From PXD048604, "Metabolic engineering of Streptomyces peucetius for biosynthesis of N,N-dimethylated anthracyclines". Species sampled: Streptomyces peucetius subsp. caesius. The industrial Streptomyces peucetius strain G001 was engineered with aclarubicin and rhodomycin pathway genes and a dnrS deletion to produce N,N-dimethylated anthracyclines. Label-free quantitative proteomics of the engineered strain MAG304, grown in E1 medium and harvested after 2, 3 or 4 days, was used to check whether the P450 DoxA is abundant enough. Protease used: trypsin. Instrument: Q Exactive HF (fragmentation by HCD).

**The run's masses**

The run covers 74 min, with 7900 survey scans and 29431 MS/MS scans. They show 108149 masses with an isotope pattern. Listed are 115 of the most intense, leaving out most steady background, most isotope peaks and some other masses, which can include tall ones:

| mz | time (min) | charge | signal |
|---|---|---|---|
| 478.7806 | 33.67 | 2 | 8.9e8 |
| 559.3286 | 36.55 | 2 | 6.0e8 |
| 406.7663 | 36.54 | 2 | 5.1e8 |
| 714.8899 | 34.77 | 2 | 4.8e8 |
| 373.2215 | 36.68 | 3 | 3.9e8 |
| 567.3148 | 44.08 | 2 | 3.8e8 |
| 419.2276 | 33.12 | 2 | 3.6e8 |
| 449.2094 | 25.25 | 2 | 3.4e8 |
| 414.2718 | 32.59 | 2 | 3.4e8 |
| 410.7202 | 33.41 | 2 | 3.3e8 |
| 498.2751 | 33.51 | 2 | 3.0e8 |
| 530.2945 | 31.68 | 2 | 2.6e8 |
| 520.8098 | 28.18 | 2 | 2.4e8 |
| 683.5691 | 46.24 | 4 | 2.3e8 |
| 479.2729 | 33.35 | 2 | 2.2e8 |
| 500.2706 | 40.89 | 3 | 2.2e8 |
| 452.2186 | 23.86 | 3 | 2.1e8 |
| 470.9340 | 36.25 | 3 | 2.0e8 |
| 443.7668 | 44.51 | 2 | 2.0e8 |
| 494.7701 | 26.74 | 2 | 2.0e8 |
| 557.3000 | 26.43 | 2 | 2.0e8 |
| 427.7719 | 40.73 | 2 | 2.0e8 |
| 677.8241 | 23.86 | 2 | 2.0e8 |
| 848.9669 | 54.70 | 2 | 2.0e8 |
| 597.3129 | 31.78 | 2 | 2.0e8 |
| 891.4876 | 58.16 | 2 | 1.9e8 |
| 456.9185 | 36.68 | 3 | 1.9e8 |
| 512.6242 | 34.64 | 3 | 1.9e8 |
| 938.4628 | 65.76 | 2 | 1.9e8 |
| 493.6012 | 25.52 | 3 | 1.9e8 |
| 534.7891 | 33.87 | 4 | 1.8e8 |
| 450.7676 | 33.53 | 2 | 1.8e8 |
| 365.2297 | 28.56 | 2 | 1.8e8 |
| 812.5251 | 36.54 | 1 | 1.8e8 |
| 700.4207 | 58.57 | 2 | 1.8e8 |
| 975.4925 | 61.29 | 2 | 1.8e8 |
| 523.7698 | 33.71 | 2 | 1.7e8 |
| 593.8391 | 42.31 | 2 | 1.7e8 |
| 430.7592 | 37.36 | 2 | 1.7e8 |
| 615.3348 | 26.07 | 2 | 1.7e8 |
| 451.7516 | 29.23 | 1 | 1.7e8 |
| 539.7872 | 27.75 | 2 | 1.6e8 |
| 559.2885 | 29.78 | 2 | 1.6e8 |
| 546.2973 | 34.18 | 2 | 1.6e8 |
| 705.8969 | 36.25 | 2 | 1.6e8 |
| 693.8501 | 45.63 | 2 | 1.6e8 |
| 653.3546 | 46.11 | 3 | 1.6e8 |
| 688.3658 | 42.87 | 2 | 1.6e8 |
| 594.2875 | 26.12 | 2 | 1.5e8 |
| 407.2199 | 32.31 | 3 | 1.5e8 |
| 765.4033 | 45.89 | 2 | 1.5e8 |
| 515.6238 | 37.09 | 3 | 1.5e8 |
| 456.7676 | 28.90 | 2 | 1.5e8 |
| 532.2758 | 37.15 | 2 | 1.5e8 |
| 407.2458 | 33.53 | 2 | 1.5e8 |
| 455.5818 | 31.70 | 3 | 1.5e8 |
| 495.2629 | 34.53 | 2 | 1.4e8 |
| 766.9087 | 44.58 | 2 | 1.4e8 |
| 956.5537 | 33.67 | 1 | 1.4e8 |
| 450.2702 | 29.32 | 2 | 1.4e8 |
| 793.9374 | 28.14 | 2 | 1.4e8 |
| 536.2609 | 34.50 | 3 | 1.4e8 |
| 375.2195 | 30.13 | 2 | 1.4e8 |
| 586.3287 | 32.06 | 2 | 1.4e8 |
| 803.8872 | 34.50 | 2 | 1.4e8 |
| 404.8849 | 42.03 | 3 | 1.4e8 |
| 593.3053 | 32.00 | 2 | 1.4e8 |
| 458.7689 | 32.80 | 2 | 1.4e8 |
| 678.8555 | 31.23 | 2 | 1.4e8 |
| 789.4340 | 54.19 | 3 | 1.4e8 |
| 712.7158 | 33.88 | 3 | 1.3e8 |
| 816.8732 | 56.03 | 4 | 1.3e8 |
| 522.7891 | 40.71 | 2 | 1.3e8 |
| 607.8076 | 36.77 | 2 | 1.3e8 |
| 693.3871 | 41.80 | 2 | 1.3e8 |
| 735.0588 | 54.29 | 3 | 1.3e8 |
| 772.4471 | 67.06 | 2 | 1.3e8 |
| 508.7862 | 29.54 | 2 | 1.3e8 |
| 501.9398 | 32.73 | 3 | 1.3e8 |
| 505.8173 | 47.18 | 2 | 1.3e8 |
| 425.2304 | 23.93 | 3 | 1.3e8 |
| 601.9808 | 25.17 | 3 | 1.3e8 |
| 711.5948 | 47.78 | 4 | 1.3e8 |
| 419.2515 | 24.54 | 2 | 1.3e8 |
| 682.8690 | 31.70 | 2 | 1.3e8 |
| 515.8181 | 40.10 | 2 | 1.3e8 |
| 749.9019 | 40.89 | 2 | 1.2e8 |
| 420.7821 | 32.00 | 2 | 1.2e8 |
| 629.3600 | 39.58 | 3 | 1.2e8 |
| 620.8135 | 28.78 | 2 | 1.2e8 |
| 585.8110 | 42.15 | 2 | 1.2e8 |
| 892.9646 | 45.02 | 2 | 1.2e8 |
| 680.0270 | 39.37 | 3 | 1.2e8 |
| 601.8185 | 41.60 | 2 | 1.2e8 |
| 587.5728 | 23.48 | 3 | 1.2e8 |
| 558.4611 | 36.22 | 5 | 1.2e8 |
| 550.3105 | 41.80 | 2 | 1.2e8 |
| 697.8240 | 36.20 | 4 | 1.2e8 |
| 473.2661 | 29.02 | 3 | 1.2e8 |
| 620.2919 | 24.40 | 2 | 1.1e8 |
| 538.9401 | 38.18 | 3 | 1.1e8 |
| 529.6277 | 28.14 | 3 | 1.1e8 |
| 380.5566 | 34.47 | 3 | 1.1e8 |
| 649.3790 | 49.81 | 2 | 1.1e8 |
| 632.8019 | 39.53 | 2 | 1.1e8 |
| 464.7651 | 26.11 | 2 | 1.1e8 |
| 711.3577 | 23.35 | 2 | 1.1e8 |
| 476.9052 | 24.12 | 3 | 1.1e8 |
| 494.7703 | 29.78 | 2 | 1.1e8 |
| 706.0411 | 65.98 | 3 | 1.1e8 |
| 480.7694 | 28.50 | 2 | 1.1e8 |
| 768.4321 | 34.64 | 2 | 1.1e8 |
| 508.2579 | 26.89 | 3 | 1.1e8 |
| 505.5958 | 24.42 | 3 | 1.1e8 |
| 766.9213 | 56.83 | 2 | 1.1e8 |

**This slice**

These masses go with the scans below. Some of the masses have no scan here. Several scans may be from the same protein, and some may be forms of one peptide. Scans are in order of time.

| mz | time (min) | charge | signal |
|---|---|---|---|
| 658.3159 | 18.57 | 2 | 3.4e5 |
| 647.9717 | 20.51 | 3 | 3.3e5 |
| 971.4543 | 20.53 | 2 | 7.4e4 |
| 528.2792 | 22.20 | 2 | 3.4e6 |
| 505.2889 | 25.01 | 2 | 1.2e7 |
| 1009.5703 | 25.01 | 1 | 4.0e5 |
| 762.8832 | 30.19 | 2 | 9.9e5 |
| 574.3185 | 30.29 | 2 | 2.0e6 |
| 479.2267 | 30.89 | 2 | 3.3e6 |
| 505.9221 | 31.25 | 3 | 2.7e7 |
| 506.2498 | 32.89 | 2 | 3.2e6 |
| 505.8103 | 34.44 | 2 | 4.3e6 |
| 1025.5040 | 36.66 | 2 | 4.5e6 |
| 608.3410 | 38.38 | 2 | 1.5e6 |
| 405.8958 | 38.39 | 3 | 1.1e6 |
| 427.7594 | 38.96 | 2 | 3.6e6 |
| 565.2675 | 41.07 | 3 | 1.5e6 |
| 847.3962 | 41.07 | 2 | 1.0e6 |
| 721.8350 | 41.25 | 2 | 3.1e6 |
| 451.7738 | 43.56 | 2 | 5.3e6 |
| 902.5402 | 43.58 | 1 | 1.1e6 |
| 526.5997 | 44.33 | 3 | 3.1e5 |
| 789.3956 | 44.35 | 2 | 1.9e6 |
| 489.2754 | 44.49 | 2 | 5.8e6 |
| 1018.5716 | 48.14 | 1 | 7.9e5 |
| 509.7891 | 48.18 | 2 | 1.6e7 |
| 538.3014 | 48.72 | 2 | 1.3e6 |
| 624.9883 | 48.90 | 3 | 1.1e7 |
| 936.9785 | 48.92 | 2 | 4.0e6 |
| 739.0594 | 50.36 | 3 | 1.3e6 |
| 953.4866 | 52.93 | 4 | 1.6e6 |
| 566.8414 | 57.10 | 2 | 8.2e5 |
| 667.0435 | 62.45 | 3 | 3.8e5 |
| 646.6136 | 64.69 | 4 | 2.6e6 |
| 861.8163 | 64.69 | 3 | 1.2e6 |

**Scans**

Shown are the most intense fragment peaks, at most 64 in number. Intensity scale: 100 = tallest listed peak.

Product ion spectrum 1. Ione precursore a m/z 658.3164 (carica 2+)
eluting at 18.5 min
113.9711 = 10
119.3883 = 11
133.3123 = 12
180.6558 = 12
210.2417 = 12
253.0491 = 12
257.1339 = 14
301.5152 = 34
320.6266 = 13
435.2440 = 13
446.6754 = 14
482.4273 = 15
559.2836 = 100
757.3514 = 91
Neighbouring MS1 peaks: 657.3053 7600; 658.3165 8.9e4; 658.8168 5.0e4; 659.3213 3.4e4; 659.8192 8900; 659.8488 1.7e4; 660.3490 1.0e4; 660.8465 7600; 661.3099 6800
Candidates:
#1 ALDRGEDPTREG (confidence 60%)
Identified fragments: y5 = 559.2836; b7 = 757.3514

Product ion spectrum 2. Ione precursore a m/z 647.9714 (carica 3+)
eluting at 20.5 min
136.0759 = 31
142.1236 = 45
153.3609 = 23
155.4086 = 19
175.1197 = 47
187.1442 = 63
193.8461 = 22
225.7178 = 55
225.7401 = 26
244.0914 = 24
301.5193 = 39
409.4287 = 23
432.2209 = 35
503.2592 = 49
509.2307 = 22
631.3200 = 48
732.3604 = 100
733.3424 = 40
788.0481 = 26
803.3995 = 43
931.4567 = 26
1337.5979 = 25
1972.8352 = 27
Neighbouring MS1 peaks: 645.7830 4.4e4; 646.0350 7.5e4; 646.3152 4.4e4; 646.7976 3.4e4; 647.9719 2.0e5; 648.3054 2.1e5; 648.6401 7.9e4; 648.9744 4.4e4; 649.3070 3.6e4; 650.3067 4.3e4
Candidates:
#1 LTDM(ox)KQYDQATQAQER (confidence 99%)
Identified fragments: imm. Y = 136.0759; y1 = 175.1197; a2 = 187.1442; int. DQ = 244.0914; y3 = 432.2209; y4 = 503.2592; y5 = 631.3200; y6 = 732.3604; b6 = 733.3424; y7 = 803.3995; y8 = 931.4567; y11 = 1337.5979

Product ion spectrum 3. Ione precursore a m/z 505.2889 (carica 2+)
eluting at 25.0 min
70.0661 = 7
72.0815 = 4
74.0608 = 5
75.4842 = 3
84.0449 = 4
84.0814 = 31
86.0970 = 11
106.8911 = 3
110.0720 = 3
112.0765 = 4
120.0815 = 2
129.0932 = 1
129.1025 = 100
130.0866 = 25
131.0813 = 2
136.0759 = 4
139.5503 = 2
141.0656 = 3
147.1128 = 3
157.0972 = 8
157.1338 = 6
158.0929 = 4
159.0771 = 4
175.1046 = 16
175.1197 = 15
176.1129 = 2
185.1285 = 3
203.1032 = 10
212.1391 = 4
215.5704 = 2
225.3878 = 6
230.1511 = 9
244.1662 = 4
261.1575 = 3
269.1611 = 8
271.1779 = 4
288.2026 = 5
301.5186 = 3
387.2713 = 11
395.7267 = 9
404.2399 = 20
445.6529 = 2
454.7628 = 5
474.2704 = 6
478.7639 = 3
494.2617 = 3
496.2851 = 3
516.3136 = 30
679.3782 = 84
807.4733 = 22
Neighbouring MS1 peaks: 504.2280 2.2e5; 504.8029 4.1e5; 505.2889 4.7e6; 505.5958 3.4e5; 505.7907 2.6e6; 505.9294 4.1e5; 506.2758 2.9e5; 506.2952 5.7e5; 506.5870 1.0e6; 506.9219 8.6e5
Candidates:
#1 TTKYEVLR (confidence 99%)
Identified fragments: imm. V = 72.0815; a1 = 74.0608; imm. E-H2O = 84.0449; imm. K-NH3 = 84.0814; imm. L/I = 86.0970; imm. Y = 136.0759; y1-NH3 = 158.0929; y1 = 175.1197; b2 = 203.1032; int. TK-H2O = 212.1391; int. TK = 230.1511; y2-NH3 = 271.1779; y2 = 288.2026; y3 = 387.2713; y6-NH3^2+ = 395.7267; y6^2+ = 404.2399; y7^2+ = 454.7628; b4 = 494.2617; prec-H2O^2+ = 496.2851; y4 = 516.3136; y5 = 679.3782; y6 = 807.4733

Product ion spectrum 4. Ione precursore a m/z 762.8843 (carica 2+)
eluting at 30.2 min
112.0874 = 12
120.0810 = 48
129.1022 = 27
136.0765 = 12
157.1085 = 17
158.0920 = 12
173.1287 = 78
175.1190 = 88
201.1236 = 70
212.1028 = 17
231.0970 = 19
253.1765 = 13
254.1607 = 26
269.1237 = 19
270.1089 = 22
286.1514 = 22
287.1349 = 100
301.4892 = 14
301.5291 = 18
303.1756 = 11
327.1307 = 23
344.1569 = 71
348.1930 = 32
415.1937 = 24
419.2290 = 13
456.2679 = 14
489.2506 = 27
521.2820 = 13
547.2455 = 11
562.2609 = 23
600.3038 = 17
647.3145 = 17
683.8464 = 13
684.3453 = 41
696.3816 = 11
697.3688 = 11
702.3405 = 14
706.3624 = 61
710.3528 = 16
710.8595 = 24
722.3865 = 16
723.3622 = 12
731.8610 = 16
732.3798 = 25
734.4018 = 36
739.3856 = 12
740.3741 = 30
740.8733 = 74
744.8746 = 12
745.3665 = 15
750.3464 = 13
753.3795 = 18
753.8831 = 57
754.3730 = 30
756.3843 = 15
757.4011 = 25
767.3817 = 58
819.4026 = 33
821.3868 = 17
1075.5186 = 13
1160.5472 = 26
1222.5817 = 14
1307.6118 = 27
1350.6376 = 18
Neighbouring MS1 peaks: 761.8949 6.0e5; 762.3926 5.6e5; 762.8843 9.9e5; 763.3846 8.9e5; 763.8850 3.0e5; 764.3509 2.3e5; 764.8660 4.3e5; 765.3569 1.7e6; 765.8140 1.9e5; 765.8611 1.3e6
Candidates:
#1 TVFAERDGQAFQR (confidence 99%)
Identified fragments: imm. R-NH3 = 112.0874; imm. F = 120.0810; y1-H2O = 157.1085; y1-NH3 = 158.0920; a2 = 173.1287; y1 = 175.1190; b2 = 201.1236; y2-NH3 = 286.1514; y2 = 303.1756; b3 = 348.1930; b4 = 419.2290; y8^2+ = 489.2506; y4 = 521.2820; y6 = 706.3624; prec-H2O^2+ = 753.8831; prec-NH3^2+ = 754.3730; b7 = 819.4026; y7 = 821.3868; b10 = 1075.5186; y10-NH3 = 1160.5472; b11 = 1222.5817; y11-NH3 = 1307.6118; b12 = 1350.6376

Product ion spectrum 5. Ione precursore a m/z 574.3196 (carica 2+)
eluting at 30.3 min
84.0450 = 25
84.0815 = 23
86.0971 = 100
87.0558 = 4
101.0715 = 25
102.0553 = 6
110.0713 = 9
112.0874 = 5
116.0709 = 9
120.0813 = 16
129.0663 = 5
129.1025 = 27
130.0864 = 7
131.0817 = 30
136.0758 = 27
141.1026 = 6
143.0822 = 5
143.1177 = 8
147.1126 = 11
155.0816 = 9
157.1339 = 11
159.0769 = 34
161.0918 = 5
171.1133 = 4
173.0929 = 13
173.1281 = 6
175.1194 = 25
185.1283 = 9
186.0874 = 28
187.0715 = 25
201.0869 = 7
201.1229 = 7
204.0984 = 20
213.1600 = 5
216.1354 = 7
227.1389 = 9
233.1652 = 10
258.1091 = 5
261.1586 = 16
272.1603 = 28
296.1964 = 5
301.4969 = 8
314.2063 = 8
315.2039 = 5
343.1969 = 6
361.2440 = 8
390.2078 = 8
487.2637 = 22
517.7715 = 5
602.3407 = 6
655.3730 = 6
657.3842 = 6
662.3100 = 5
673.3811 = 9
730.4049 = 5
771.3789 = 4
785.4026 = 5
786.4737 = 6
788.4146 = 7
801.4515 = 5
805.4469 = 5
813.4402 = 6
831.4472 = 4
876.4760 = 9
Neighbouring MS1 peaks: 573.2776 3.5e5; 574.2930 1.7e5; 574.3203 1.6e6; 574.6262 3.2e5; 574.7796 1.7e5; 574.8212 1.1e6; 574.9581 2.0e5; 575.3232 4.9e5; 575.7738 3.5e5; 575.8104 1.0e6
Candidates:
#1 SALASKVSSLQG (confidence 99%)
Identified fragments: imm. Q-NH3 = 84.0450; imm. K-NH3 = 84.0815; imm. L/I = 86.0971; imm. Q = 101.0715; a2 = 131.0817; b2 = 159.0769; y2-H2O = 186.0874; y2-NH3 = 187.0715; y2 = 204.0984; b3 = 272.1603; a4 = 315.2039; b4 = 343.1969; b7 = 657.3842; y8-NH3 = 788.4146; y8 = 805.4469; b9-H2O = 813.4402; b9 = 831.4472; y9 = 876.4760

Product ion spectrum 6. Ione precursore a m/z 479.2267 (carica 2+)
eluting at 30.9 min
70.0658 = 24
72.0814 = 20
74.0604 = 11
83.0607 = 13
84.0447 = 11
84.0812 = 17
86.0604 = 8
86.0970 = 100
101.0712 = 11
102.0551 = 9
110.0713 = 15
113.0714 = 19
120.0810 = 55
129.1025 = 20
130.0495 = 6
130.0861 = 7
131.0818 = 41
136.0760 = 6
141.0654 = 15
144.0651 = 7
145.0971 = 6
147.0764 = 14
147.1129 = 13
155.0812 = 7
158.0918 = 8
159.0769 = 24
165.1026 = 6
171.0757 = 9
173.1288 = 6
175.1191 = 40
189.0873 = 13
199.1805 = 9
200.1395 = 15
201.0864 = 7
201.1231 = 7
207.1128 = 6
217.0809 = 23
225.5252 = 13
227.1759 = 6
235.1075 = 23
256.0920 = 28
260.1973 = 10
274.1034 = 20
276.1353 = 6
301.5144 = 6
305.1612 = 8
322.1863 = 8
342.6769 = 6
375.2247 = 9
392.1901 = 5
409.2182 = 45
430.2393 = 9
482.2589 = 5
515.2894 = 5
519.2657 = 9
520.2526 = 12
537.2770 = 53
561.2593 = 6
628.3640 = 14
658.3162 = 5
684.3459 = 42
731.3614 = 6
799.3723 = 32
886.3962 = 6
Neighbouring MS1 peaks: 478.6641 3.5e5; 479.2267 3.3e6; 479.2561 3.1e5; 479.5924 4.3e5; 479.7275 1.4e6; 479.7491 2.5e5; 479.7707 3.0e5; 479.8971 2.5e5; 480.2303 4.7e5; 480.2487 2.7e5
Candidates:
#1 ASDFQSFR (confidence 99%)
Identified fragments: imm. Q-NH3 = 84.0447; imm. Q = 101.0712; imm. F = 120.0810; a2 = 131.0818; b2-H2O = 141.0654; y1-NH3 = 158.0918; b2 = 159.0769; y1 = 175.1191; int. SF-CO = 207.1128; int. SF = 235.1075; b3-H2O = 256.0920; b3 = 274.1034; int. FQ = 276.1353; y2-NH3 = 305.1612; y2 = 322.1863; y5^2+ = 342.6769; y3-NH3 = 392.1901; y3 = 409.2182; y4-H2O = 519.2657; y4-NH3 = 520.2526; y4 = 537.2770; y5 = 684.3459; y6 = 799.3723; y7 = 886.3962

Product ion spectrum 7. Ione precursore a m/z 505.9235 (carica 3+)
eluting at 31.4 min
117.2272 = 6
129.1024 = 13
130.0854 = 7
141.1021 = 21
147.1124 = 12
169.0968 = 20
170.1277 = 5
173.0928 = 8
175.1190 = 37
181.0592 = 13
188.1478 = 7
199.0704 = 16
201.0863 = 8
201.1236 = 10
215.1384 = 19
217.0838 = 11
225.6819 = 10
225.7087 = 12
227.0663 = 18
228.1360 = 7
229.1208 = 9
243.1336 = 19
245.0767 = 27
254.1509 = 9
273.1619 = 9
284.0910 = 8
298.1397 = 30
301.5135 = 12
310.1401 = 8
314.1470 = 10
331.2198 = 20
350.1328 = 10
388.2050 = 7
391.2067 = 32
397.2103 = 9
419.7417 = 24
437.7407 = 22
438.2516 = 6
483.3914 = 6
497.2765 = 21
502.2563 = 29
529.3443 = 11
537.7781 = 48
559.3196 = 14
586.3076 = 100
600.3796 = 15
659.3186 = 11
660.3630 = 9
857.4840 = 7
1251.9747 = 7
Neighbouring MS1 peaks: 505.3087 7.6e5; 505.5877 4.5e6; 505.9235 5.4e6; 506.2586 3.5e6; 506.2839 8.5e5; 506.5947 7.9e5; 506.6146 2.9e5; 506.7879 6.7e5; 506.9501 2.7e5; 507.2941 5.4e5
Candidates: unknown

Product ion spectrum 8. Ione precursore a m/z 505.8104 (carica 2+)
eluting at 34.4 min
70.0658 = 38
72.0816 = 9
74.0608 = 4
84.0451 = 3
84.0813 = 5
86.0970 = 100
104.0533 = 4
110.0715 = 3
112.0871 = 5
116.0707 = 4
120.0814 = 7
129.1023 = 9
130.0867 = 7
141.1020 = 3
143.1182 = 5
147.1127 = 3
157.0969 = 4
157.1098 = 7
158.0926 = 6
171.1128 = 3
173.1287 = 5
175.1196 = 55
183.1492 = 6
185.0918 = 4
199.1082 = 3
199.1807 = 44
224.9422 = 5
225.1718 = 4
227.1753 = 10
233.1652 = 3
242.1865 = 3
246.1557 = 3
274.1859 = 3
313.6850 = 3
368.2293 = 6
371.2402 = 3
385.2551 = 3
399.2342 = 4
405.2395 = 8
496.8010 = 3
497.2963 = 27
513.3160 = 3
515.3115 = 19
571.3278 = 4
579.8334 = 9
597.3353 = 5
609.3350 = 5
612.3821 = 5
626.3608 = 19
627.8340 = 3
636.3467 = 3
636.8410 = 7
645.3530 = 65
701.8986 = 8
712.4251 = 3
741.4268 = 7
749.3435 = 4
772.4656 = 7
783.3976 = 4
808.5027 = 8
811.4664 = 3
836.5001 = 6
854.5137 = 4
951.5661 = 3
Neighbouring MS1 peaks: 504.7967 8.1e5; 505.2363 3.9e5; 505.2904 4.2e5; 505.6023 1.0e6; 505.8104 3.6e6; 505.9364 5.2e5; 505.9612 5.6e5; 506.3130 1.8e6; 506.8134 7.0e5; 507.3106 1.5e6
Candidates:
#1 RIEINPLR (confidence 95%)
Identified fragments: imm. P = 70.0658; imm. E-H2O = 84.0451; imm. L/I = 86.0970; imm. R-NH3 = 112.0871; y1-H2O = 157.1098; y1-NH3 = 158.0926; y1 = 175.1196; b5^2+ = 313.6850; y3-NH3 = 368.2293; a3 = 371.2402; y3 = 385.2551; b3 = 399.2342; prec-H2O^2+ = 496.8010; prec-NH3^2+ = 497.2963; b5-NH3 = 609.3350; y5 = 612.3821; b5 = 626.3608; y6 = 741.4268; a7 = 808.5027; b7 = 836.5001; y7 = 854.5137

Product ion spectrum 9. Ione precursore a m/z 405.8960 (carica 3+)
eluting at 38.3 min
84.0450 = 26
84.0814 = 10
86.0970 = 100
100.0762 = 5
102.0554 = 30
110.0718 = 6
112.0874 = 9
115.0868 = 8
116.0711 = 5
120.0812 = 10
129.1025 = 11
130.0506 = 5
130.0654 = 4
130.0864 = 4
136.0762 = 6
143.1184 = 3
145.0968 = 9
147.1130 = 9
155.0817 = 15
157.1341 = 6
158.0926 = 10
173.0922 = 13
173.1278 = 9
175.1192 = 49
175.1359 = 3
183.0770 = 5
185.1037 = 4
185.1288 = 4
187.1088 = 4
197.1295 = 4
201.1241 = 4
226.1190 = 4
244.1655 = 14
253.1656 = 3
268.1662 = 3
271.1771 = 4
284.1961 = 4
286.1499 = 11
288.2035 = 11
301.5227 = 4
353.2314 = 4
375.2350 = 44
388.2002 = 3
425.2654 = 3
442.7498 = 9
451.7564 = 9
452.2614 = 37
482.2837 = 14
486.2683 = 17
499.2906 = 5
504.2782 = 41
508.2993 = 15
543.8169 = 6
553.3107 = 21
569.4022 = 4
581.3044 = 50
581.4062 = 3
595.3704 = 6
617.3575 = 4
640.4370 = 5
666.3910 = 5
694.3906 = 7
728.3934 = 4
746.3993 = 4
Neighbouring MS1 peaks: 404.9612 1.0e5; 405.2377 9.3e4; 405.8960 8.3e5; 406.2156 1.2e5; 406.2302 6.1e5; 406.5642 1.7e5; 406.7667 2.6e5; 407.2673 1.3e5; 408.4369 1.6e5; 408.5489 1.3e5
Candidates:
#1 EALRELESLR (confidence 99%)
Identified fragments: imm. E-H2O = 84.0450; imm. L/I = 86.0970; a1 = 102.0554; imm. R-NH3 = 112.0874; int. AL-CO = 157.1341; y1-NH3 = 158.0926; a2 = 173.0922; int. SL-CO = 173.1278; y1 = 175.1192; b2-H2O = 183.0770; int. AL = 185.1288; int. SL = 201.1241; y2-NH3 = 271.1771; int. RE = 286.1499; y2 = 288.2035; y3 = 375.2350; y7-H2O^2+ = 442.7498; y7^2+ = 451.7564; b4-H2O = 452.2614; y4-H2O = 486.2683; y8-H2O^2+ = 499.2906; y4 = 504.2782; y8^2+ = 508.2993; y9^2+ = 543.8169; b5-H2O = 581.3044; y5 = 617.3575; b6-H2O = 694.3906; y6-H2O = 728.3934; y6 = 746.3993

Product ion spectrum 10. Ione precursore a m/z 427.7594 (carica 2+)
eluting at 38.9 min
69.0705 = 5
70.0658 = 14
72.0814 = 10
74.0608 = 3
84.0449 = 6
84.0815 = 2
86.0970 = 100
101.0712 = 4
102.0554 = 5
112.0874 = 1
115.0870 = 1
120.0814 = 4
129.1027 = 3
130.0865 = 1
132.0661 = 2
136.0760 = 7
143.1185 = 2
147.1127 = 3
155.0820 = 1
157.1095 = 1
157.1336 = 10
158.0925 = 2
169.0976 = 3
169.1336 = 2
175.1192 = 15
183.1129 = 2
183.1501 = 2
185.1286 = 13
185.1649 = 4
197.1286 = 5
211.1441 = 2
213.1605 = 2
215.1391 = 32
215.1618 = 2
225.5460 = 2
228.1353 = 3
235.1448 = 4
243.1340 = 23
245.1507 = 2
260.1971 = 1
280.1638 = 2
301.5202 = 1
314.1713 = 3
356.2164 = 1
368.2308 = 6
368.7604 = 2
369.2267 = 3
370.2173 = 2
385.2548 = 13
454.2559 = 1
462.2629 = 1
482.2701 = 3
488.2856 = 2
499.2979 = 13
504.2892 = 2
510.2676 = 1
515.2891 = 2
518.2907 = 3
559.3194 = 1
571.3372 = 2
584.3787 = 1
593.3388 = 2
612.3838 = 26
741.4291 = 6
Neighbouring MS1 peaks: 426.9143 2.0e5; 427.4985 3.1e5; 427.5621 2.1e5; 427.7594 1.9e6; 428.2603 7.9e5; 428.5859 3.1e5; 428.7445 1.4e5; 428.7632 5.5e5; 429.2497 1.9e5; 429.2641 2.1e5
Against scan 8, this peptide measures about 156.10 Da lighter. The peaks in common include that scan's y1, y3, y5 and y6. Moved by the same mass: that scan's b3 to 243.1340 (b2 here).
Candidates:
#1 IEINPLR (confidence 95%)
Identified fragments: imm. P = 70.0658; imm. E-H2O = 84.0449; imm. L/I = 86.0970; imm. E = 102.0554; imm. R-NH3 = 112.0874; y1-H2O = 157.1095; y1-NH3 = 158.0925; y1 = 175.1192; int. PL-CO = 183.1501; int. PL = 211.1441; a2 = 215.1391; int. IN = 228.1353; b2 = 243.1340; b3 = 356.2164; y3-NH3 = 368.2308; y3 = 385.2548; y4-NH3 = 482.2701; y4 = 499.2979; y5 = 612.3838; y6 = 741.4291

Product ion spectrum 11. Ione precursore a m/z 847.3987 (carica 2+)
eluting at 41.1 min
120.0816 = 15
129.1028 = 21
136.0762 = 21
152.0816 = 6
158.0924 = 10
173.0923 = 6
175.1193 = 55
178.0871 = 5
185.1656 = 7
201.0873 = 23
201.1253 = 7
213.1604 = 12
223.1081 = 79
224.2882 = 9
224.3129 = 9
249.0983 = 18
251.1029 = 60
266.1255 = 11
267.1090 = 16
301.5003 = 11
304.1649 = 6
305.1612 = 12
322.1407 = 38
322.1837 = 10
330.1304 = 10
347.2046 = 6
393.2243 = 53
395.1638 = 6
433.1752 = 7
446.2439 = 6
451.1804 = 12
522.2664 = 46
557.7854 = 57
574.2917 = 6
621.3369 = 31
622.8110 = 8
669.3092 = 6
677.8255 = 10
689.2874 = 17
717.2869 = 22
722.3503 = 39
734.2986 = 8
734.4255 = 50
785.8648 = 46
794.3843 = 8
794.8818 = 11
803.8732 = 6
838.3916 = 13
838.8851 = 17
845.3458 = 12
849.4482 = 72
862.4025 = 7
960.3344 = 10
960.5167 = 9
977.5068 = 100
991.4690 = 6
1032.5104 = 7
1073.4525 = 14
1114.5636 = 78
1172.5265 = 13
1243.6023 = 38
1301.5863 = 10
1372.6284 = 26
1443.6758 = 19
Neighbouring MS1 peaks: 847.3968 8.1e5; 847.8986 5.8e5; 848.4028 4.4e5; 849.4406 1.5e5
Candidates:
#1 SYAEEHQDLVEAFR (confidence 99%)
Identified fragments: imm. F = 120.0816; imm. Y = 136.0762; y1-NH3 = 158.0924; int. AE-CO = 173.0923; y1 = 175.1193; int. LV-CO = 185.1656; int. AE = 201.0873; int. LV = 213.1604; a2 = 223.1081; int. EH-H2O = 249.0983; b2 = 251.1029; int. HQ = 266.1255; int. EH = 267.1090; y2-NH3 = 305.1612; b3 = 322.1407; y2 = 322.1837; int. AEE = 330.1304; y3 = 393.2243; b4-H2O = 433.1752; b4 = 451.1804; y4 = 522.2664; y9^2+ = 557.7854; y5 = 621.3369; y11-H2O^2+ = 677.8255; a6 = 689.2874; b6 = 717.2869; y12^2+ = 722.3503; y6 = 734.4255; y13-H2O^2+ = 794.8818; y13^2+ = 803.8732; prec-H2O^2+ = 838.3916; prec-NH3^2+ = 838.8851; b7 = 845.3458; y7 = 849.4482; y8 = 977.5068; b9 = 1073.4525; y9 = 1114.5636; b10 = 1172.5265; y10 = 1243.6023; b11 = 1301.5863; y12 = 1443.6758

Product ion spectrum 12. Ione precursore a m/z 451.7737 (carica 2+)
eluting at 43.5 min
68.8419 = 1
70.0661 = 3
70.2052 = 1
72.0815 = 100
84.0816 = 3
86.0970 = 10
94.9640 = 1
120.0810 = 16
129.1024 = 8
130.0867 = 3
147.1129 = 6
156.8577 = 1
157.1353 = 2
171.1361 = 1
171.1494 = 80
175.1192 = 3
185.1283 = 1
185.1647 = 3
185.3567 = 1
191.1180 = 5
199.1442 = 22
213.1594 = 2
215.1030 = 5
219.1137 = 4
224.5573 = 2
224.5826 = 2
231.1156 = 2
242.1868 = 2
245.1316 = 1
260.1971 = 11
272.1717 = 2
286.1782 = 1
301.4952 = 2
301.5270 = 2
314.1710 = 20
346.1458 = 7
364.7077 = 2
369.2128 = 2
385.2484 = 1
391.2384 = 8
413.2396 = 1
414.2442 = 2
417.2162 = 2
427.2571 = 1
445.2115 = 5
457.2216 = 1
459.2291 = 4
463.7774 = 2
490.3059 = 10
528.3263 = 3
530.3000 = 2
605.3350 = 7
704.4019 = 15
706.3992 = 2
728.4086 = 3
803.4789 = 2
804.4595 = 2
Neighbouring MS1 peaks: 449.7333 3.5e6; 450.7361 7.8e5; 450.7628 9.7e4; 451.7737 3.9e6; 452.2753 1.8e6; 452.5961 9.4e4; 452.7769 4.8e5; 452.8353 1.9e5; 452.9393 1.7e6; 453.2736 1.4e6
Candidates:
#1 VVVDVMLK (confidence 99%)
Identified fragments: imm. V = 72.0815; imm. K-NH3 = 84.0816; imm. L/I = 86.0970; y1-H2O = 129.1024; y1-NH3 = 130.0867; y1 = 147.1129; a2 = 171.1494; b2 = 199.1442; int. VD = 215.1030; int. VM = 231.1156; y2-H2O = 242.1868; int. ML = 245.1316; y2 = 260.1971; int. VVD = 314.1710; int. DVM = 346.1458; y3 = 391.2384; b4 = 413.2396; int. VDVM = 445.2115; int. DVML = 459.2291; y4 = 490.3059; y5 = 605.3350; y6 = 704.4019

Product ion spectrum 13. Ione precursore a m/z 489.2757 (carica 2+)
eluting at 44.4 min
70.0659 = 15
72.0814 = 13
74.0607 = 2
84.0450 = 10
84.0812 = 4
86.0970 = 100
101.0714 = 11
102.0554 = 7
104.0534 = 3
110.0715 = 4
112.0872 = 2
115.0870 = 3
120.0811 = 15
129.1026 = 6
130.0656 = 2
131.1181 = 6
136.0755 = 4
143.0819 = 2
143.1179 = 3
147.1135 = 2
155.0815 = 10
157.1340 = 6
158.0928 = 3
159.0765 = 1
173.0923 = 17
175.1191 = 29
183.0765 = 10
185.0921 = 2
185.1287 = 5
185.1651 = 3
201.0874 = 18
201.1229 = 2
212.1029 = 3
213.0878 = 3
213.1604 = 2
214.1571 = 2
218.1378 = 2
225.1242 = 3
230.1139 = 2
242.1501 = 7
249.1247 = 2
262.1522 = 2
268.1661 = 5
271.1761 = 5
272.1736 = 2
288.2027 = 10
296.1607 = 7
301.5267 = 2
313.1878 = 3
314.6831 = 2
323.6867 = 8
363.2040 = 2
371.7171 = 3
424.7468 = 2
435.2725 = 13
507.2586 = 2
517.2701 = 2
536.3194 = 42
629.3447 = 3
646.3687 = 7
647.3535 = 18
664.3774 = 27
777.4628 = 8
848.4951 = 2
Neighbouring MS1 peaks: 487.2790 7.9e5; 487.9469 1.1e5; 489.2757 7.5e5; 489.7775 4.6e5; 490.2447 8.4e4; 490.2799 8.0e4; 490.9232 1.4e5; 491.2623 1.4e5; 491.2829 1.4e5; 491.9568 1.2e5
Candidates:
#1 EALQTFLR (confidence 99%)
Identified fragments: imm. T = 74.0607; imm. E-H2O = 84.0450; imm. L/I = 86.0970; imm. Q = 101.0714; a1 = 102.0554; imm. R-NH3 = 112.0872; imm. F = 120.0811; int. AL-CO = 157.1340; y1-NH3 = 158.0928; a2 = 173.0923; y1 = 175.1191; b2-H2O = 183.0765; int. AL = 185.1287; b2 = 201.0874; int. QT-H2O = 212.1029; int. LQ-CO = 214.1571; int. QT = 230.1139; int. LQ = 242.1501; int. TF = 249.1247; y2-NH3 = 271.1761; y2 = 288.2027; b3-H2O = 296.1607; int. ALQ = 313.1878; y5-H2O^2+ = 323.6867; y3 = 435.2725; y4 = 536.3194; y5-H2O = 646.3687; y5-NH3 = 647.3535; y5 = 664.3774; y6 = 777.4628; y7 = 848.4951

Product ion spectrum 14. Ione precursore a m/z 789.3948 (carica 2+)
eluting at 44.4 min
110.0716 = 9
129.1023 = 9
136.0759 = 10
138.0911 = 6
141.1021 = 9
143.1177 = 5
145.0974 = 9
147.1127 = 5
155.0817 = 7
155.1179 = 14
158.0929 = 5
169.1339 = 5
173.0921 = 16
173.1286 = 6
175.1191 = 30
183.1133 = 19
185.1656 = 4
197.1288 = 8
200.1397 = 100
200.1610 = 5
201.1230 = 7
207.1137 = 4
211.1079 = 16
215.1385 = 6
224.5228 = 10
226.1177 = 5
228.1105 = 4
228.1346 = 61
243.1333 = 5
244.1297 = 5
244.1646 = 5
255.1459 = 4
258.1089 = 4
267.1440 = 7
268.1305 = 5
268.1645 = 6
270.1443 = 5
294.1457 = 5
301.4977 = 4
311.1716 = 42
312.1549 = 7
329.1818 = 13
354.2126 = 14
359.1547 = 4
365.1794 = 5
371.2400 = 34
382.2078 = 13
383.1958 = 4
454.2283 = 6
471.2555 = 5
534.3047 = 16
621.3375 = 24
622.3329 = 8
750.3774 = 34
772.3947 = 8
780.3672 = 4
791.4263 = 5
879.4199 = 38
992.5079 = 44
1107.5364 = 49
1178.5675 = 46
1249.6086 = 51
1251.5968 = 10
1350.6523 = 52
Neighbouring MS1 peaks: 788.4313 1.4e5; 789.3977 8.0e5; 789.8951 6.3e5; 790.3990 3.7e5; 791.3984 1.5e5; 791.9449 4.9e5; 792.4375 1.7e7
Candidates:
#1 NLTAADLEESYPVR (confidence 99%)
Identified fragments: imm. Y = 136.0759; int. TA-CO = 145.0974; int. TA-H2O = 155.0817; y1-NH3 = 158.0929; int. PV-CO = 169.1339; int. TA = 173.0921; y1 = 175.1191; int. PV = 197.1288; a2 = 200.1397; b2-NH3 = 211.1079; int. LT = 215.1385; int. TAA-H2O = 226.1177; b2 = 228.1346; int. LE = 243.1333; int. TAA = 244.1297; int. AAD = 258.1089; b3-H2O = 311.1716; b3-NH3 = 312.1549; b3 = 329.1818; y3-NH3 = 354.2126; int. TAAD = 359.1547; y3 = 371.2400; b4-H2O = 382.2078; b4-NH3 = 383.1958; b5-NH3 = 454.2283; b5 = 471.2555; y4 = 534.3047; y5 = 621.3375; y6 = 750.3774; y7 = 879.4199; y8 = 992.5079; y9 = 1107.5364; y10 = 1178.5675; y11 = 1249.6086; y12 = 1350.6523

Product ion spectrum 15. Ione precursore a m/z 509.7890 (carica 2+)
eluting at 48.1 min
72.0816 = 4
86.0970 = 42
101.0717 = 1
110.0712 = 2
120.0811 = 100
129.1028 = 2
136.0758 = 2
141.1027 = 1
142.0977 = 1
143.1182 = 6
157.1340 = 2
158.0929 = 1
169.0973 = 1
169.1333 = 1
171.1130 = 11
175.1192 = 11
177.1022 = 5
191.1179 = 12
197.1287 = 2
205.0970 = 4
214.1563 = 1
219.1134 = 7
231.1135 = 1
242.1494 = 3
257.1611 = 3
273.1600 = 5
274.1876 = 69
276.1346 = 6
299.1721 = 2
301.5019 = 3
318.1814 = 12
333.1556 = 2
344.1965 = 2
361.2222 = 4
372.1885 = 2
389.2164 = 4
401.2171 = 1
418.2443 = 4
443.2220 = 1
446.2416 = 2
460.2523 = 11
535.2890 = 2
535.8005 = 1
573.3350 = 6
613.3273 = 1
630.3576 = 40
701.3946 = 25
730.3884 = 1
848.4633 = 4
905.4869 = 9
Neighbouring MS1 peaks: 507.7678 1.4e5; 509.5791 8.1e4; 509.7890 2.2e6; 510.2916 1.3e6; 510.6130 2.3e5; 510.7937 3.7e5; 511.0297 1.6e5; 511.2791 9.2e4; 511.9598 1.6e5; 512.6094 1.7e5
Candidates:
#1 LGFAGIADVR (confidence 99%)
Identified fragments: imm. V = 72.0816; imm. L/I = 86.0970; imm. F = 120.0811; a2 = 143.1182; y1-NH3 = 158.0929; b2 = 171.1130; y1 = 175.1192; int. GF-CO = 177.1022; int. FA-CO = 191.1179; int. GF = 205.0970; int. FA = 219.1134; int. AGI = 242.1494; y2-NH3 = 257.1611; y2 = 274.1876; int. GFA = 276.1346; b3 = 318.1814; int. GFAG = 333.1556; a4 = 361.2222; y3-NH3 = 372.1885; b4 = 389.2164; a5 = 418.2443; y4-NH3 = 443.2220; b5 = 446.2416; y4 = 460.2523; y5 = 573.3350; y6-NH3 = 613.3273; b7 = 630.3576; y7 = 701.3946; y8 = 848.4633; y9 = 905.4869

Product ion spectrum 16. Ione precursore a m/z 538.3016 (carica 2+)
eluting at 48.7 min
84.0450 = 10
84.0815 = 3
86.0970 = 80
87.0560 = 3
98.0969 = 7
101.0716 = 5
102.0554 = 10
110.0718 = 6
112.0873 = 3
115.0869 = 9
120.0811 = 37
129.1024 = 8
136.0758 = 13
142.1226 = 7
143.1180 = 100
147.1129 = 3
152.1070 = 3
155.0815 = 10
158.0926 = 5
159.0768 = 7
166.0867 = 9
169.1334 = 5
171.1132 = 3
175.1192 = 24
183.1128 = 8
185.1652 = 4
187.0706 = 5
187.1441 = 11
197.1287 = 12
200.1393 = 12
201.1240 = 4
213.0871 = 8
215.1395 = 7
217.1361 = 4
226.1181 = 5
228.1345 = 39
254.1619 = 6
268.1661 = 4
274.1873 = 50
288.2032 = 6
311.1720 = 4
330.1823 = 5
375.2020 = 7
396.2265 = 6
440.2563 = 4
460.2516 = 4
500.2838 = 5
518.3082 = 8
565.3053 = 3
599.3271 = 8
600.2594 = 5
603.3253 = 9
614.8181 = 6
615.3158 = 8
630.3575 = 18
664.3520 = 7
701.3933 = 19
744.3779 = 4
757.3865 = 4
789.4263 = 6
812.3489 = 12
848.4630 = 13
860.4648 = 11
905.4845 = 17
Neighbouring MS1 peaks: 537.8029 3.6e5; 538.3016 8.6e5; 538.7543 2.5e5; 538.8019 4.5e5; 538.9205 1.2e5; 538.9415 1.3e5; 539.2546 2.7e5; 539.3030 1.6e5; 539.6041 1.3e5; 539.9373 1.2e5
Against scan 15, the neutral mass is about 57.03 Da heavier. Shared peaks include that scan's y1, y2, y4, y7, y8 and y9. Shifted by that mass: that scan's b2 to 228.1345, b3 to 375.2020, y5 to 630.3575 (y6 here).
Candidates:
#1 (cam)-LGFAGIADVR (confidence 85%)
Identified fragments: imm. L/I = 86.0970; imm. R-NH3 = 112.0873; imm. F = 120.0811; a1 = 143.1180; y1-NH3 = 158.0926; int. AD-CO = 159.0768; b1 = 171.1132; y1 = 175.1192; int. AD = 187.0706; a2 = 200.1393; b2 = 228.1345; y2 = 274.1873; b3 = 375.2020; y4 = 460.2516; y6 = 630.3575; y7 = 701.3933; y8 = 848.4630; y9 = 905.4845

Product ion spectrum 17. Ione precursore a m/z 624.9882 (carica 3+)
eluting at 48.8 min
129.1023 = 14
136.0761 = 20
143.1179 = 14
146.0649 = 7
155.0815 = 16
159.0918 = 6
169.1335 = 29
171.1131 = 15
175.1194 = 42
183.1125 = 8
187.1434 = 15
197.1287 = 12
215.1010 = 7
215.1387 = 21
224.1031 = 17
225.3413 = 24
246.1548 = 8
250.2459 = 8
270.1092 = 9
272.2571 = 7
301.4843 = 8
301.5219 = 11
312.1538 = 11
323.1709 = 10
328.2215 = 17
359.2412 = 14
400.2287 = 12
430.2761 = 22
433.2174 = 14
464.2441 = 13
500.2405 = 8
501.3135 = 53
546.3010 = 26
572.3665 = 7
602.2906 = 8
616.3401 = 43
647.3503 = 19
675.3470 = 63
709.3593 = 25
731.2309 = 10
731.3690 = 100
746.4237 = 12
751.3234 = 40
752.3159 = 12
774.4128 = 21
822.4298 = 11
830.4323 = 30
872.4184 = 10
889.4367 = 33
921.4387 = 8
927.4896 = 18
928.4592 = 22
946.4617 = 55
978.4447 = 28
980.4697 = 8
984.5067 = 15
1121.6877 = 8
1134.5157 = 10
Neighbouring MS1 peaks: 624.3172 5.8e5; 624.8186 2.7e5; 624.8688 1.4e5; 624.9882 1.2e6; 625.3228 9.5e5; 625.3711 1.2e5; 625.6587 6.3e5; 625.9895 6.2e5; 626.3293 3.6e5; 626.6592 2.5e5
Candidates:
#1 RFELEVDGPVDDAALAR (confidence 99%)
Identified fragments: int. GP = 155.0815; int. PV-CO = 169.1335; y1 = 175.1194; int. PV = 197.1287; int. VD = 215.1010; y2 = 246.1548; int. DGP = 270.1092; int. PVD = 312.1538; y3 = 359.2412; y4 = 430.2761; b3 = 433.2174; y9^2+ = 464.2441; y5 = 501.3135; b4 = 546.3010; y6 = 616.3401; a5 = 647.3503; b5 = 675.3470; y7 = 731.3690; b6 = 774.4128; y8 = 830.4323; b7-NH3 = 872.4184; b7 = 889.4367; y9 = 927.4896; b8-H2O = 928.4592; b8 = 946.4617; y10 = 984.5067

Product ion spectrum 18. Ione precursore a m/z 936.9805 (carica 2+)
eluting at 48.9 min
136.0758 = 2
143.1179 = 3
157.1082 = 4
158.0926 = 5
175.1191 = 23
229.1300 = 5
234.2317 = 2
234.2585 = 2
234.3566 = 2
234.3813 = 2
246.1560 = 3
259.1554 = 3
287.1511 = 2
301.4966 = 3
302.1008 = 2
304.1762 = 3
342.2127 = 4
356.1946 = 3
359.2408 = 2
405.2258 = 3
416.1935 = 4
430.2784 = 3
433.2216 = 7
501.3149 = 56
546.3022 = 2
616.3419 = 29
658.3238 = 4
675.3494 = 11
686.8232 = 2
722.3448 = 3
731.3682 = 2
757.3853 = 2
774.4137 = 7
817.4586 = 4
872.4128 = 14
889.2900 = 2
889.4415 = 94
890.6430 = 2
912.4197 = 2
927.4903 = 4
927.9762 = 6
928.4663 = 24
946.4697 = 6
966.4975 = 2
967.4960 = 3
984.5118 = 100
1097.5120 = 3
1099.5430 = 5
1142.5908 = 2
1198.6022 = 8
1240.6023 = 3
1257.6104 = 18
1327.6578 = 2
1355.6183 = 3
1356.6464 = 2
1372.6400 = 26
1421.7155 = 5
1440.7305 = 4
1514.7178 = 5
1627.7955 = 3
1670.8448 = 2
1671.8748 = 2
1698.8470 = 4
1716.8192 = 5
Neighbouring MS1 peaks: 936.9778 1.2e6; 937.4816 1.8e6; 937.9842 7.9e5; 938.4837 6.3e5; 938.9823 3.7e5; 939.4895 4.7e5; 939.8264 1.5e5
Same neutral mass as scan 17, in a different charge state and at about the same time. The peaks in common include that scan's y2, y3, y4, y5, y6, y7, y9 and y10.
Candidates:
#1 RFELEVDGPVDDAALAR (confidence 99%)
Identified fragments: y1-H2O = 157.1082; y1-NH3 = 158.0926; y1 = 175.1191; y2-NH3 = 229.1300; y2 = 246.1560; b2-NH3 = 287.1511; int. DDA = 302.1008; b2 = 304.1762; y3-NH3 = 342.2127; y3 = 359.2408; a3 = 405.2258; b3-NH3 = 416.1935; y4 = 430.2784; b3 = 433.2216; y5 = 501.3149; b4 = 546.3022; y6 = 616.3419; b5-NH3 = 658.3238; b5 = 675.3494; b12^2+ = 686.8232; b13^2+ = 722.3448; y7 = 731.3682; b6-NH3 = 757.3853; b6 = 774.4137; b7-NH3 = 872.4128; b7 = 889.4415; y9 = 927.4903; prec-H2O^2+ = 927.9762; prec-NH3^2+ = 928.4663; b8 = 946.4697; y10-H2O = 966.4975; y10-NH3 = 967.4960; y10 = 984.5118; y11 = 1099.5430; b10 = 1142.5908; y12 = 1198.6022; b11 = 1257.6104; y13 = 1327.6578; b12-NH3 = 1355.6183; b12 = 1372.6400; y14 = 1440.7305; b14 = 1514.7178; b15 = 1627.7955; a16 = 1670.8448; b16 = 1698.8470

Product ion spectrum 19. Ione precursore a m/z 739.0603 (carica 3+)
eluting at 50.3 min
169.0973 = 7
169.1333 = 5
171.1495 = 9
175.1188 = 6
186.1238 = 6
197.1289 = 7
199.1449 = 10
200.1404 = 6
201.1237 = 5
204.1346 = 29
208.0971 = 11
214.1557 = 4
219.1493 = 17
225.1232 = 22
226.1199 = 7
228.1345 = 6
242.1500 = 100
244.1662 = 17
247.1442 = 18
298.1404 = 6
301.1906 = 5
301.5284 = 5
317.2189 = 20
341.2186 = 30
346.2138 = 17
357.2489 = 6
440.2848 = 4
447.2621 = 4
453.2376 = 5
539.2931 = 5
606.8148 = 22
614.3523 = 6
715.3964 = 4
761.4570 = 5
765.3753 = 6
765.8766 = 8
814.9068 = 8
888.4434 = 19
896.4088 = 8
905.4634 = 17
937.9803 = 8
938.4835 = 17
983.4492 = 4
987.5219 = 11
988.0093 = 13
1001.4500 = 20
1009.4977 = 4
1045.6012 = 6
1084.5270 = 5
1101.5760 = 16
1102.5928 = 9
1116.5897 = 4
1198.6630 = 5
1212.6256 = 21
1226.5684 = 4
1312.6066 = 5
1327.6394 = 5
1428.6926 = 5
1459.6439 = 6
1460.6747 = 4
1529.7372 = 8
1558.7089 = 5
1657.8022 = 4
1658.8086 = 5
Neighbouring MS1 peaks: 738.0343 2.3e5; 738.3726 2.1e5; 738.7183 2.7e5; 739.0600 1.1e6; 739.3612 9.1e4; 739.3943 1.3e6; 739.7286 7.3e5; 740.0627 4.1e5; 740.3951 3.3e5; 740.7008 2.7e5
Candidates:
#1 LQVVFVTTDPERDTPAELGK (confidence 99%)
Identified fragments: int. PA = 169.0973; int. VV-CO = 171.1495; y2-H2O = 186.1238; int. VV = 199.1449; int. QV-CO = 200.1404; int. VT = 201.1237; y2 = 204.1346; a2 = 214.1557; int. VF-CO = 219.1493; b2-NH3 = 225.1232; int. QV = 228.1345; b2 = 242.1500; int. VF = 247.1442; int. PAE = 298.1404; y3 = 317.2189; b3 = 341.2186; int. VVF = 346.2138; b4 = 440.2848; int. VFVT = 447.2621; y11^2+ = 606.8148; y6 = 614.3523; y7 = 715.3964; y14^2+ = 765.3753; y14^2+ isotope = 765.8766; y15^2+ = 814.9068; y16^2+ = 888.4434; y17^2+ = 937.9803; y17^2+ isotope = 938.4835; y18^2+ = 987.5219; y11 = 1212.6256; y12 = 1327.6394; y13 = 1428.6926; y14 = 1529.7372

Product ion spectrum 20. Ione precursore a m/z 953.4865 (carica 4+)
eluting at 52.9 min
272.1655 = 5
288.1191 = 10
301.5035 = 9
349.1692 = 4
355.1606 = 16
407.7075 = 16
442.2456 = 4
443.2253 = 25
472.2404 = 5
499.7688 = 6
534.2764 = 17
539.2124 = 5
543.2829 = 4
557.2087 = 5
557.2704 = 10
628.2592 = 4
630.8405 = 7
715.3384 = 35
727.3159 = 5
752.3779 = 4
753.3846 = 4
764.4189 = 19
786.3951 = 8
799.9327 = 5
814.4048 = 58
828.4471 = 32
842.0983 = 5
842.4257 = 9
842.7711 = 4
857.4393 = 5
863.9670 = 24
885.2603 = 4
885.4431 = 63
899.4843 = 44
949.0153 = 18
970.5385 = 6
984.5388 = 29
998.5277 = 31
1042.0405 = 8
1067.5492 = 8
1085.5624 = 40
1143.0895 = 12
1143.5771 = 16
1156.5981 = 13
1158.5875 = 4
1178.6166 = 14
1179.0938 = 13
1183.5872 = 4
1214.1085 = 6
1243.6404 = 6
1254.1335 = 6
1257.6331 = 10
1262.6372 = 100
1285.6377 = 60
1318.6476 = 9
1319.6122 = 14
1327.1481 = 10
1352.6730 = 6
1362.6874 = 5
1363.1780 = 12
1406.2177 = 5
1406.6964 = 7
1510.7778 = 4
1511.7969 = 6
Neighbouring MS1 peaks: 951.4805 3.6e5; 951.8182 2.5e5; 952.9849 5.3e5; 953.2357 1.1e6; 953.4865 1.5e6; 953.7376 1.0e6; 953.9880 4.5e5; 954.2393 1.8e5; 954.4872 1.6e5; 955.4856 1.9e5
Candidates:
#1 DRAVDSAVALSAEPAADSDAVAAGAPGLPGREEVFATVR as its M+2 isotope (confidence 99%)
Identified fragments: int. SAE = 288.1191; b7-H2O^2+ = 349.1692; int. PAAD = 355.1606; b8^2+ = 407.7075; b4 = 442.2456; b9^2+ = 443.2253; b10^2+ = 499.7688; b11-H2O^2+ = 534.2764; b11^2+ = 543.2829; b5 = 557.2704; y11^2+ = 630.8405; b7 = 715.3384; y14^2+ = 764.4189; y15^2+ = 799.9327; b8 = 814.4048; y16^2+ = 828.4471; y26^3+ = 842.0983; y26^3+ isotope = 842.4257; y17^2+ = 863.9670; b9 = 885.4431; y18^2+ = 899.4843; y19^2+ = 949.0153; a10 = 970.5385; y20^2+ = 984.5388; b10 = 998.5277; y21^2+ = 1042.0405; b11-H2O = 1067.5492; b11 = 1085.5624; y23^2+ = 1143.0895; b12 = 1156.5981; y25^2+ = 1214.1085; y11-NH3 = 1243.6404; y26-NH3^2+ = 1254.1335; y26^2+ = 1262.6372; b13 = 1285.6377; y27-NH3^2+ = 1318.6476; y28^2+ = 1362.6874; y28^2+ isotope = 1363.1780; y29^2+ = 1406.2177

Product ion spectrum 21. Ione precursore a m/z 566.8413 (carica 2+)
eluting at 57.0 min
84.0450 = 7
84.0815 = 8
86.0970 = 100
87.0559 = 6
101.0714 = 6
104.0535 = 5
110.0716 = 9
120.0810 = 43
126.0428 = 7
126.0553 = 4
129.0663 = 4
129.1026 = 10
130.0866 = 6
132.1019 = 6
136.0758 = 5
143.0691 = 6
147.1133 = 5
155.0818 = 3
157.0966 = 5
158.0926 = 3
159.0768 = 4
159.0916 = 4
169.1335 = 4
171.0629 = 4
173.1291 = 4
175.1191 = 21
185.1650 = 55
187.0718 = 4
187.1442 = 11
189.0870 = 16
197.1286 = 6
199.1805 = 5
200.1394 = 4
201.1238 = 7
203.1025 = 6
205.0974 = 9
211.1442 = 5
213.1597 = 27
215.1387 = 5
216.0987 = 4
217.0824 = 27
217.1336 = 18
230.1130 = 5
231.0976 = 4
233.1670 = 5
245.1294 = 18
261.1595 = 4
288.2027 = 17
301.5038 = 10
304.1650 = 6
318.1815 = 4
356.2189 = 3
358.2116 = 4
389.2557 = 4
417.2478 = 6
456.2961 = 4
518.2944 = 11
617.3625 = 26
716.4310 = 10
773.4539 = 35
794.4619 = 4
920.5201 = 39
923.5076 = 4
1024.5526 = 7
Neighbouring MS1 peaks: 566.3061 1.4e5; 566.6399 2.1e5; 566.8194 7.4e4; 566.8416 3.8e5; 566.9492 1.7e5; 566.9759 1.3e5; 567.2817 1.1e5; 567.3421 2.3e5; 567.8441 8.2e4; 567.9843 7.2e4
Candidates:
#1 VLFGVVTELR (confidence 99%)
Identified fragments: imm. E-H2O = 84.0450; imm. L/I = 86.0970; imm. F = 120.0810; int. GV-CO = 129.1026; int. GV = 157.0966; y1-NH3 = 158.0926; int. VT-CO = 173.1291; y1 = 175.1191; a2 = 185.1650; int. VT = 201.1238; int. TE-CO = 203.1025; int. FG = 205.0974; b2 = 213.1597; int. TE = 231.0976; int. LF-CO = 233.1670; int. LF = 261.1595; y2 = 288.2027; int. FGV = 304.1650; int. LFG = 318.1815; a4 = 389.2557; b4 = 417.2478; y4 = 518.2944; y5 = 617.3625; b7 = 716.4310; y7 = 773.4539; y8 = 920.5201

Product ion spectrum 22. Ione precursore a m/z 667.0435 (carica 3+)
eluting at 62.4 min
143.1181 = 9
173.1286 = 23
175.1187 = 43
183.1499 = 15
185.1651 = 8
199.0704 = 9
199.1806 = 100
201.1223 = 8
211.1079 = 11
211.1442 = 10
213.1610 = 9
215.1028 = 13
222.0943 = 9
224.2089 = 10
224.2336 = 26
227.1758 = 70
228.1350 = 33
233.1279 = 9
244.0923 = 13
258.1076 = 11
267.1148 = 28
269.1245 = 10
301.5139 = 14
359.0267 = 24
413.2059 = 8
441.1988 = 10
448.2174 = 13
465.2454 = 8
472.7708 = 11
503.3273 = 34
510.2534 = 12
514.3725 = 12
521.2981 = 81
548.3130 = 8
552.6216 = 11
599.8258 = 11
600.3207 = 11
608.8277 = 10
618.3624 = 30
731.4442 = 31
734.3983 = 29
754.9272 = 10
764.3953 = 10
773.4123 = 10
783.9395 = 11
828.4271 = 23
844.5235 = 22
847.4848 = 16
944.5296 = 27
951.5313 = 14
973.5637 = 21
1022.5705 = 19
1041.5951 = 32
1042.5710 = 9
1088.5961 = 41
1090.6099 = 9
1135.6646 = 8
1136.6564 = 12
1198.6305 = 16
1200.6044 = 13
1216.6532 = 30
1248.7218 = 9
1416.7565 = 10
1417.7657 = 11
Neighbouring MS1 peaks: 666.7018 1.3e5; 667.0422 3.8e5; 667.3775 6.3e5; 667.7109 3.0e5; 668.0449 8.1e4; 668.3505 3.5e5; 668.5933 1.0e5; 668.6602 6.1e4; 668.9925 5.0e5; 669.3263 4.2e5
Candidates:
#1 LLVQESIQDELLDSLKR (confidence 99%)
Identified fragments: int. SI-CO = 173.1286; y1 = 175.1187; int. LV-CO = 185.1651; a2 = 199.1806; int. SI = 201.1223; int. LV = 213.1610; b2 = 227.1758; int. VQ = 228.1350; int. QD = 244.0923; int. QE = 258.1076; y4 = 503.3273; y10-H2O^2+ = 599.8258; y10-NH3^2+ = 600.3207; y10^2+ = 608.8277; y5 = 618.3624; y6 = 731.4442; y13-H2O^2+ = 764.3953; y13^2+ = 773.4123; y14-H2O^2+ = 828.4271; y7 = 844.5235; y8 = 973.5637; y9 = 1088.5961; y10-H2O = 1198.6305; y10 = 1216.6532; y12 = 1416.7565; y12 isotope = 1417.7657

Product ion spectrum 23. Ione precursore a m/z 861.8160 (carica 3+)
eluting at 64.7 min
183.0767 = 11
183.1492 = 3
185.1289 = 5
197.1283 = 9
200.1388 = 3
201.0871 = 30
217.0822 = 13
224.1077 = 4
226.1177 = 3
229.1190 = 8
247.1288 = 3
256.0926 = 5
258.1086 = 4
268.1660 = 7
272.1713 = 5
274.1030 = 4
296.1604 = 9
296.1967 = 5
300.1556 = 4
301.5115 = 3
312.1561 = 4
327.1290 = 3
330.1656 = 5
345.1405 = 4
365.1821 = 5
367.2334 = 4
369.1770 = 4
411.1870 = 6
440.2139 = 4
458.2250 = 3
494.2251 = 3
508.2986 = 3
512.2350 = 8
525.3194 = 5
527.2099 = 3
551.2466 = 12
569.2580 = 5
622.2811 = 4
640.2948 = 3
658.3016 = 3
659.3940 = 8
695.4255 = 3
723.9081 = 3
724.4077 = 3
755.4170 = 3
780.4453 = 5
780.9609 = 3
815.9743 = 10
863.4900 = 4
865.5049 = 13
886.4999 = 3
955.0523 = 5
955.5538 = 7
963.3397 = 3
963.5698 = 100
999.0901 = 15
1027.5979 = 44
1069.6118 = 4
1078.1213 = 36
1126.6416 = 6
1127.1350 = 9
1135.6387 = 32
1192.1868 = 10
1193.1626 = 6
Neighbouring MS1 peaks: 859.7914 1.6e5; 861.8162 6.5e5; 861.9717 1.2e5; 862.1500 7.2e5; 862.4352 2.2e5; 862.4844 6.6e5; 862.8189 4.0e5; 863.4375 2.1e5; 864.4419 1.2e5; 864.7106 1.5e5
Candidates:
#1 EALDTGAPVVALESTIIAHGLPRPR (confidence 99%)
Identified fragments: b2-H2O = 183.0767; int. AL = 185.1289; int. PV = 197.1283; b2 = 201.0871; int. DT = 217.0822; int. GAP = 226.1177; int. LD = 229.1190; int. DTG-H2O = 256.0926; int. APV = 268.1660; y2 = 272.1713; int. DTG = 274.1030; b3-H2O = 296.1604; int. PVV = 296.1967; int. ALD = 300.1556; int. LDT-H2O = 312.1561; int. LDT = 330.1656; int. DTGA = 345.1405; int. APVV = 367.2334; b4-H2O = 411.1870; y4-NH3 = 508.2986; b5-H2O = 512.2350; y4 = 525.3194; b6-H2O = 569.2580; b7-H2O = 640.2948; b7 = 658.3016; y12^2+ = 659.3940; y6 = 695.4255; y13^2+ = 723.9081; y13^2+ isotope = 724.4077; y14^2+ = 780.4453; y15^2+ = 815.9743; y16^2+ = 865.5049; y8-NH3 = 886.4999; y18-NH3^2+ = 955.0523; y18-NH3^2+ isotope = 955.5538; y18^2+ = 963.5698; y19^2+ = 999.0901; y20^2+ = 1027.5979; y21-NH3^2+ = 1069.6118; y21^2+ = 1078.1213; y22-H2O^2+ = 1126.6416; y22-NH3^2+ = 1127.1350; y22^2+ = 1135.6387; y23^2+ = 1192.1868

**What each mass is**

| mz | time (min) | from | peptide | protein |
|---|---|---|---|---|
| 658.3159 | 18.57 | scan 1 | ALDRGEDPTREG (uncertain) | - |
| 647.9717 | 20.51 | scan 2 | LTDM(ox)KQYDQATQAQER | - |
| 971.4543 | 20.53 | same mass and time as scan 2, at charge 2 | LTDM(ox)KQYDQATQAQER | - |
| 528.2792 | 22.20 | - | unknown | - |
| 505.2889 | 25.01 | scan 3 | TTKYEVLR | - |
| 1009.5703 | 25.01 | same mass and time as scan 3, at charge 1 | TTKYEVLR | - |
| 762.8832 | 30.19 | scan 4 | TVFAERDGQAFQR | - |
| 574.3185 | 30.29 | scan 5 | SALASKVSSLQG | - |
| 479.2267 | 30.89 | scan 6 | ASDFQSFR | - |
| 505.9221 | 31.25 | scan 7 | unknown | - |
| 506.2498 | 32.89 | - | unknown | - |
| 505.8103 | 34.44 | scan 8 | RIEINPLR | hisS |
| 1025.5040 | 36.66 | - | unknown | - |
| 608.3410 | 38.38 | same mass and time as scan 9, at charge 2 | EALRELESLR | GntR family transcriptional regulator (A0ABY6I414) |
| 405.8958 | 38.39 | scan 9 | EALRELESLR | GntR family transcriptional regulator (A0ABY6I414) |
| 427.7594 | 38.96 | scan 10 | IEINPLR | hisS |
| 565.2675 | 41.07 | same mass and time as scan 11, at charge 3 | SYAEEHQDLVEAFR | GntR family transcriptional regulator (A0ABY6I414) |
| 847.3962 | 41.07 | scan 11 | SYAEEHQDLVEAFR | GntR family transcriptional regulator (A0ABY6I414) |
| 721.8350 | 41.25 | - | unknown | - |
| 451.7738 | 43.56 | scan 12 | VVVDVMLK | purS |
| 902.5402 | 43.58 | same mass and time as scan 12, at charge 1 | VVVDVMLK | purS |
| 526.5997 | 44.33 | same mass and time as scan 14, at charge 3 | NLTAADLEESYPVR | GntR family transcriptional regulator (A0ABY6I414) |
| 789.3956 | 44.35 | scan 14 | NLTAADLEESYPVR | GntR family transcriptional regulator (A0ABY6I414) |
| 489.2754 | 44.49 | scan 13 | EALQTFLR | hisS |
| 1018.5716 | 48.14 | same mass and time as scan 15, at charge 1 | LGFAGIADVR | purS |
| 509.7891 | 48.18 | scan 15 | LGFAGIADVR | purS |
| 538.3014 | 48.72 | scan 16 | (cam)-LGFAGIADVR | purS |
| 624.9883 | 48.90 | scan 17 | RFELEVDGPVDDAALAR | purS |
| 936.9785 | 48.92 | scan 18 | RFELEVDGPVDDAALAR | purS |
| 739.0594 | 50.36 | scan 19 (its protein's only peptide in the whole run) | LQVVFVTTDPERDTPAELGK | SCO family protein (A0ABY6I938) (rests on one peptide) |
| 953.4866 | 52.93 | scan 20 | DRAVDSAVALSAEPAADSDAVAAGAPGLPGREEVFATVR as its M+2 isotope | - |
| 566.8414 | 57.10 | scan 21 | VLFGVVTELR | hisS |
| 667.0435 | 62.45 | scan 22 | LLVQESIQDELLDSLKR | - |
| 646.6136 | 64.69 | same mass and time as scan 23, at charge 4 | EALDTGAPVVALESTIIAHGLPRPR | - |
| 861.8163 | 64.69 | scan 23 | EALDTGAPVVALESTIIAHGLPRPR | - |

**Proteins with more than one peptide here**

- Scans 8, 10, 13 and 21: 4 peptides of Histidine--tRNA ligase (hisS, A0ABY6I290). These scans cover residues 179-186, 197-204 and 341-350 of its 420 residues.
- Scans 9, 11 and 14: 3 peptides of GntR family transcriptional regulator (OGH68_09595, A0ABY6I414). These scans cover residues 50-59, 73-86 and 173-186 of its 208 residues.
- Scans 12, 15, 16, 17 and 18: 3 peptides of Phosphoribosylformylglycinamidine synthase subunit PurS (purS, A0ABY6I7Y1). These scans cover residues 4-11, 29-38 and 42-58 of its 81 residues.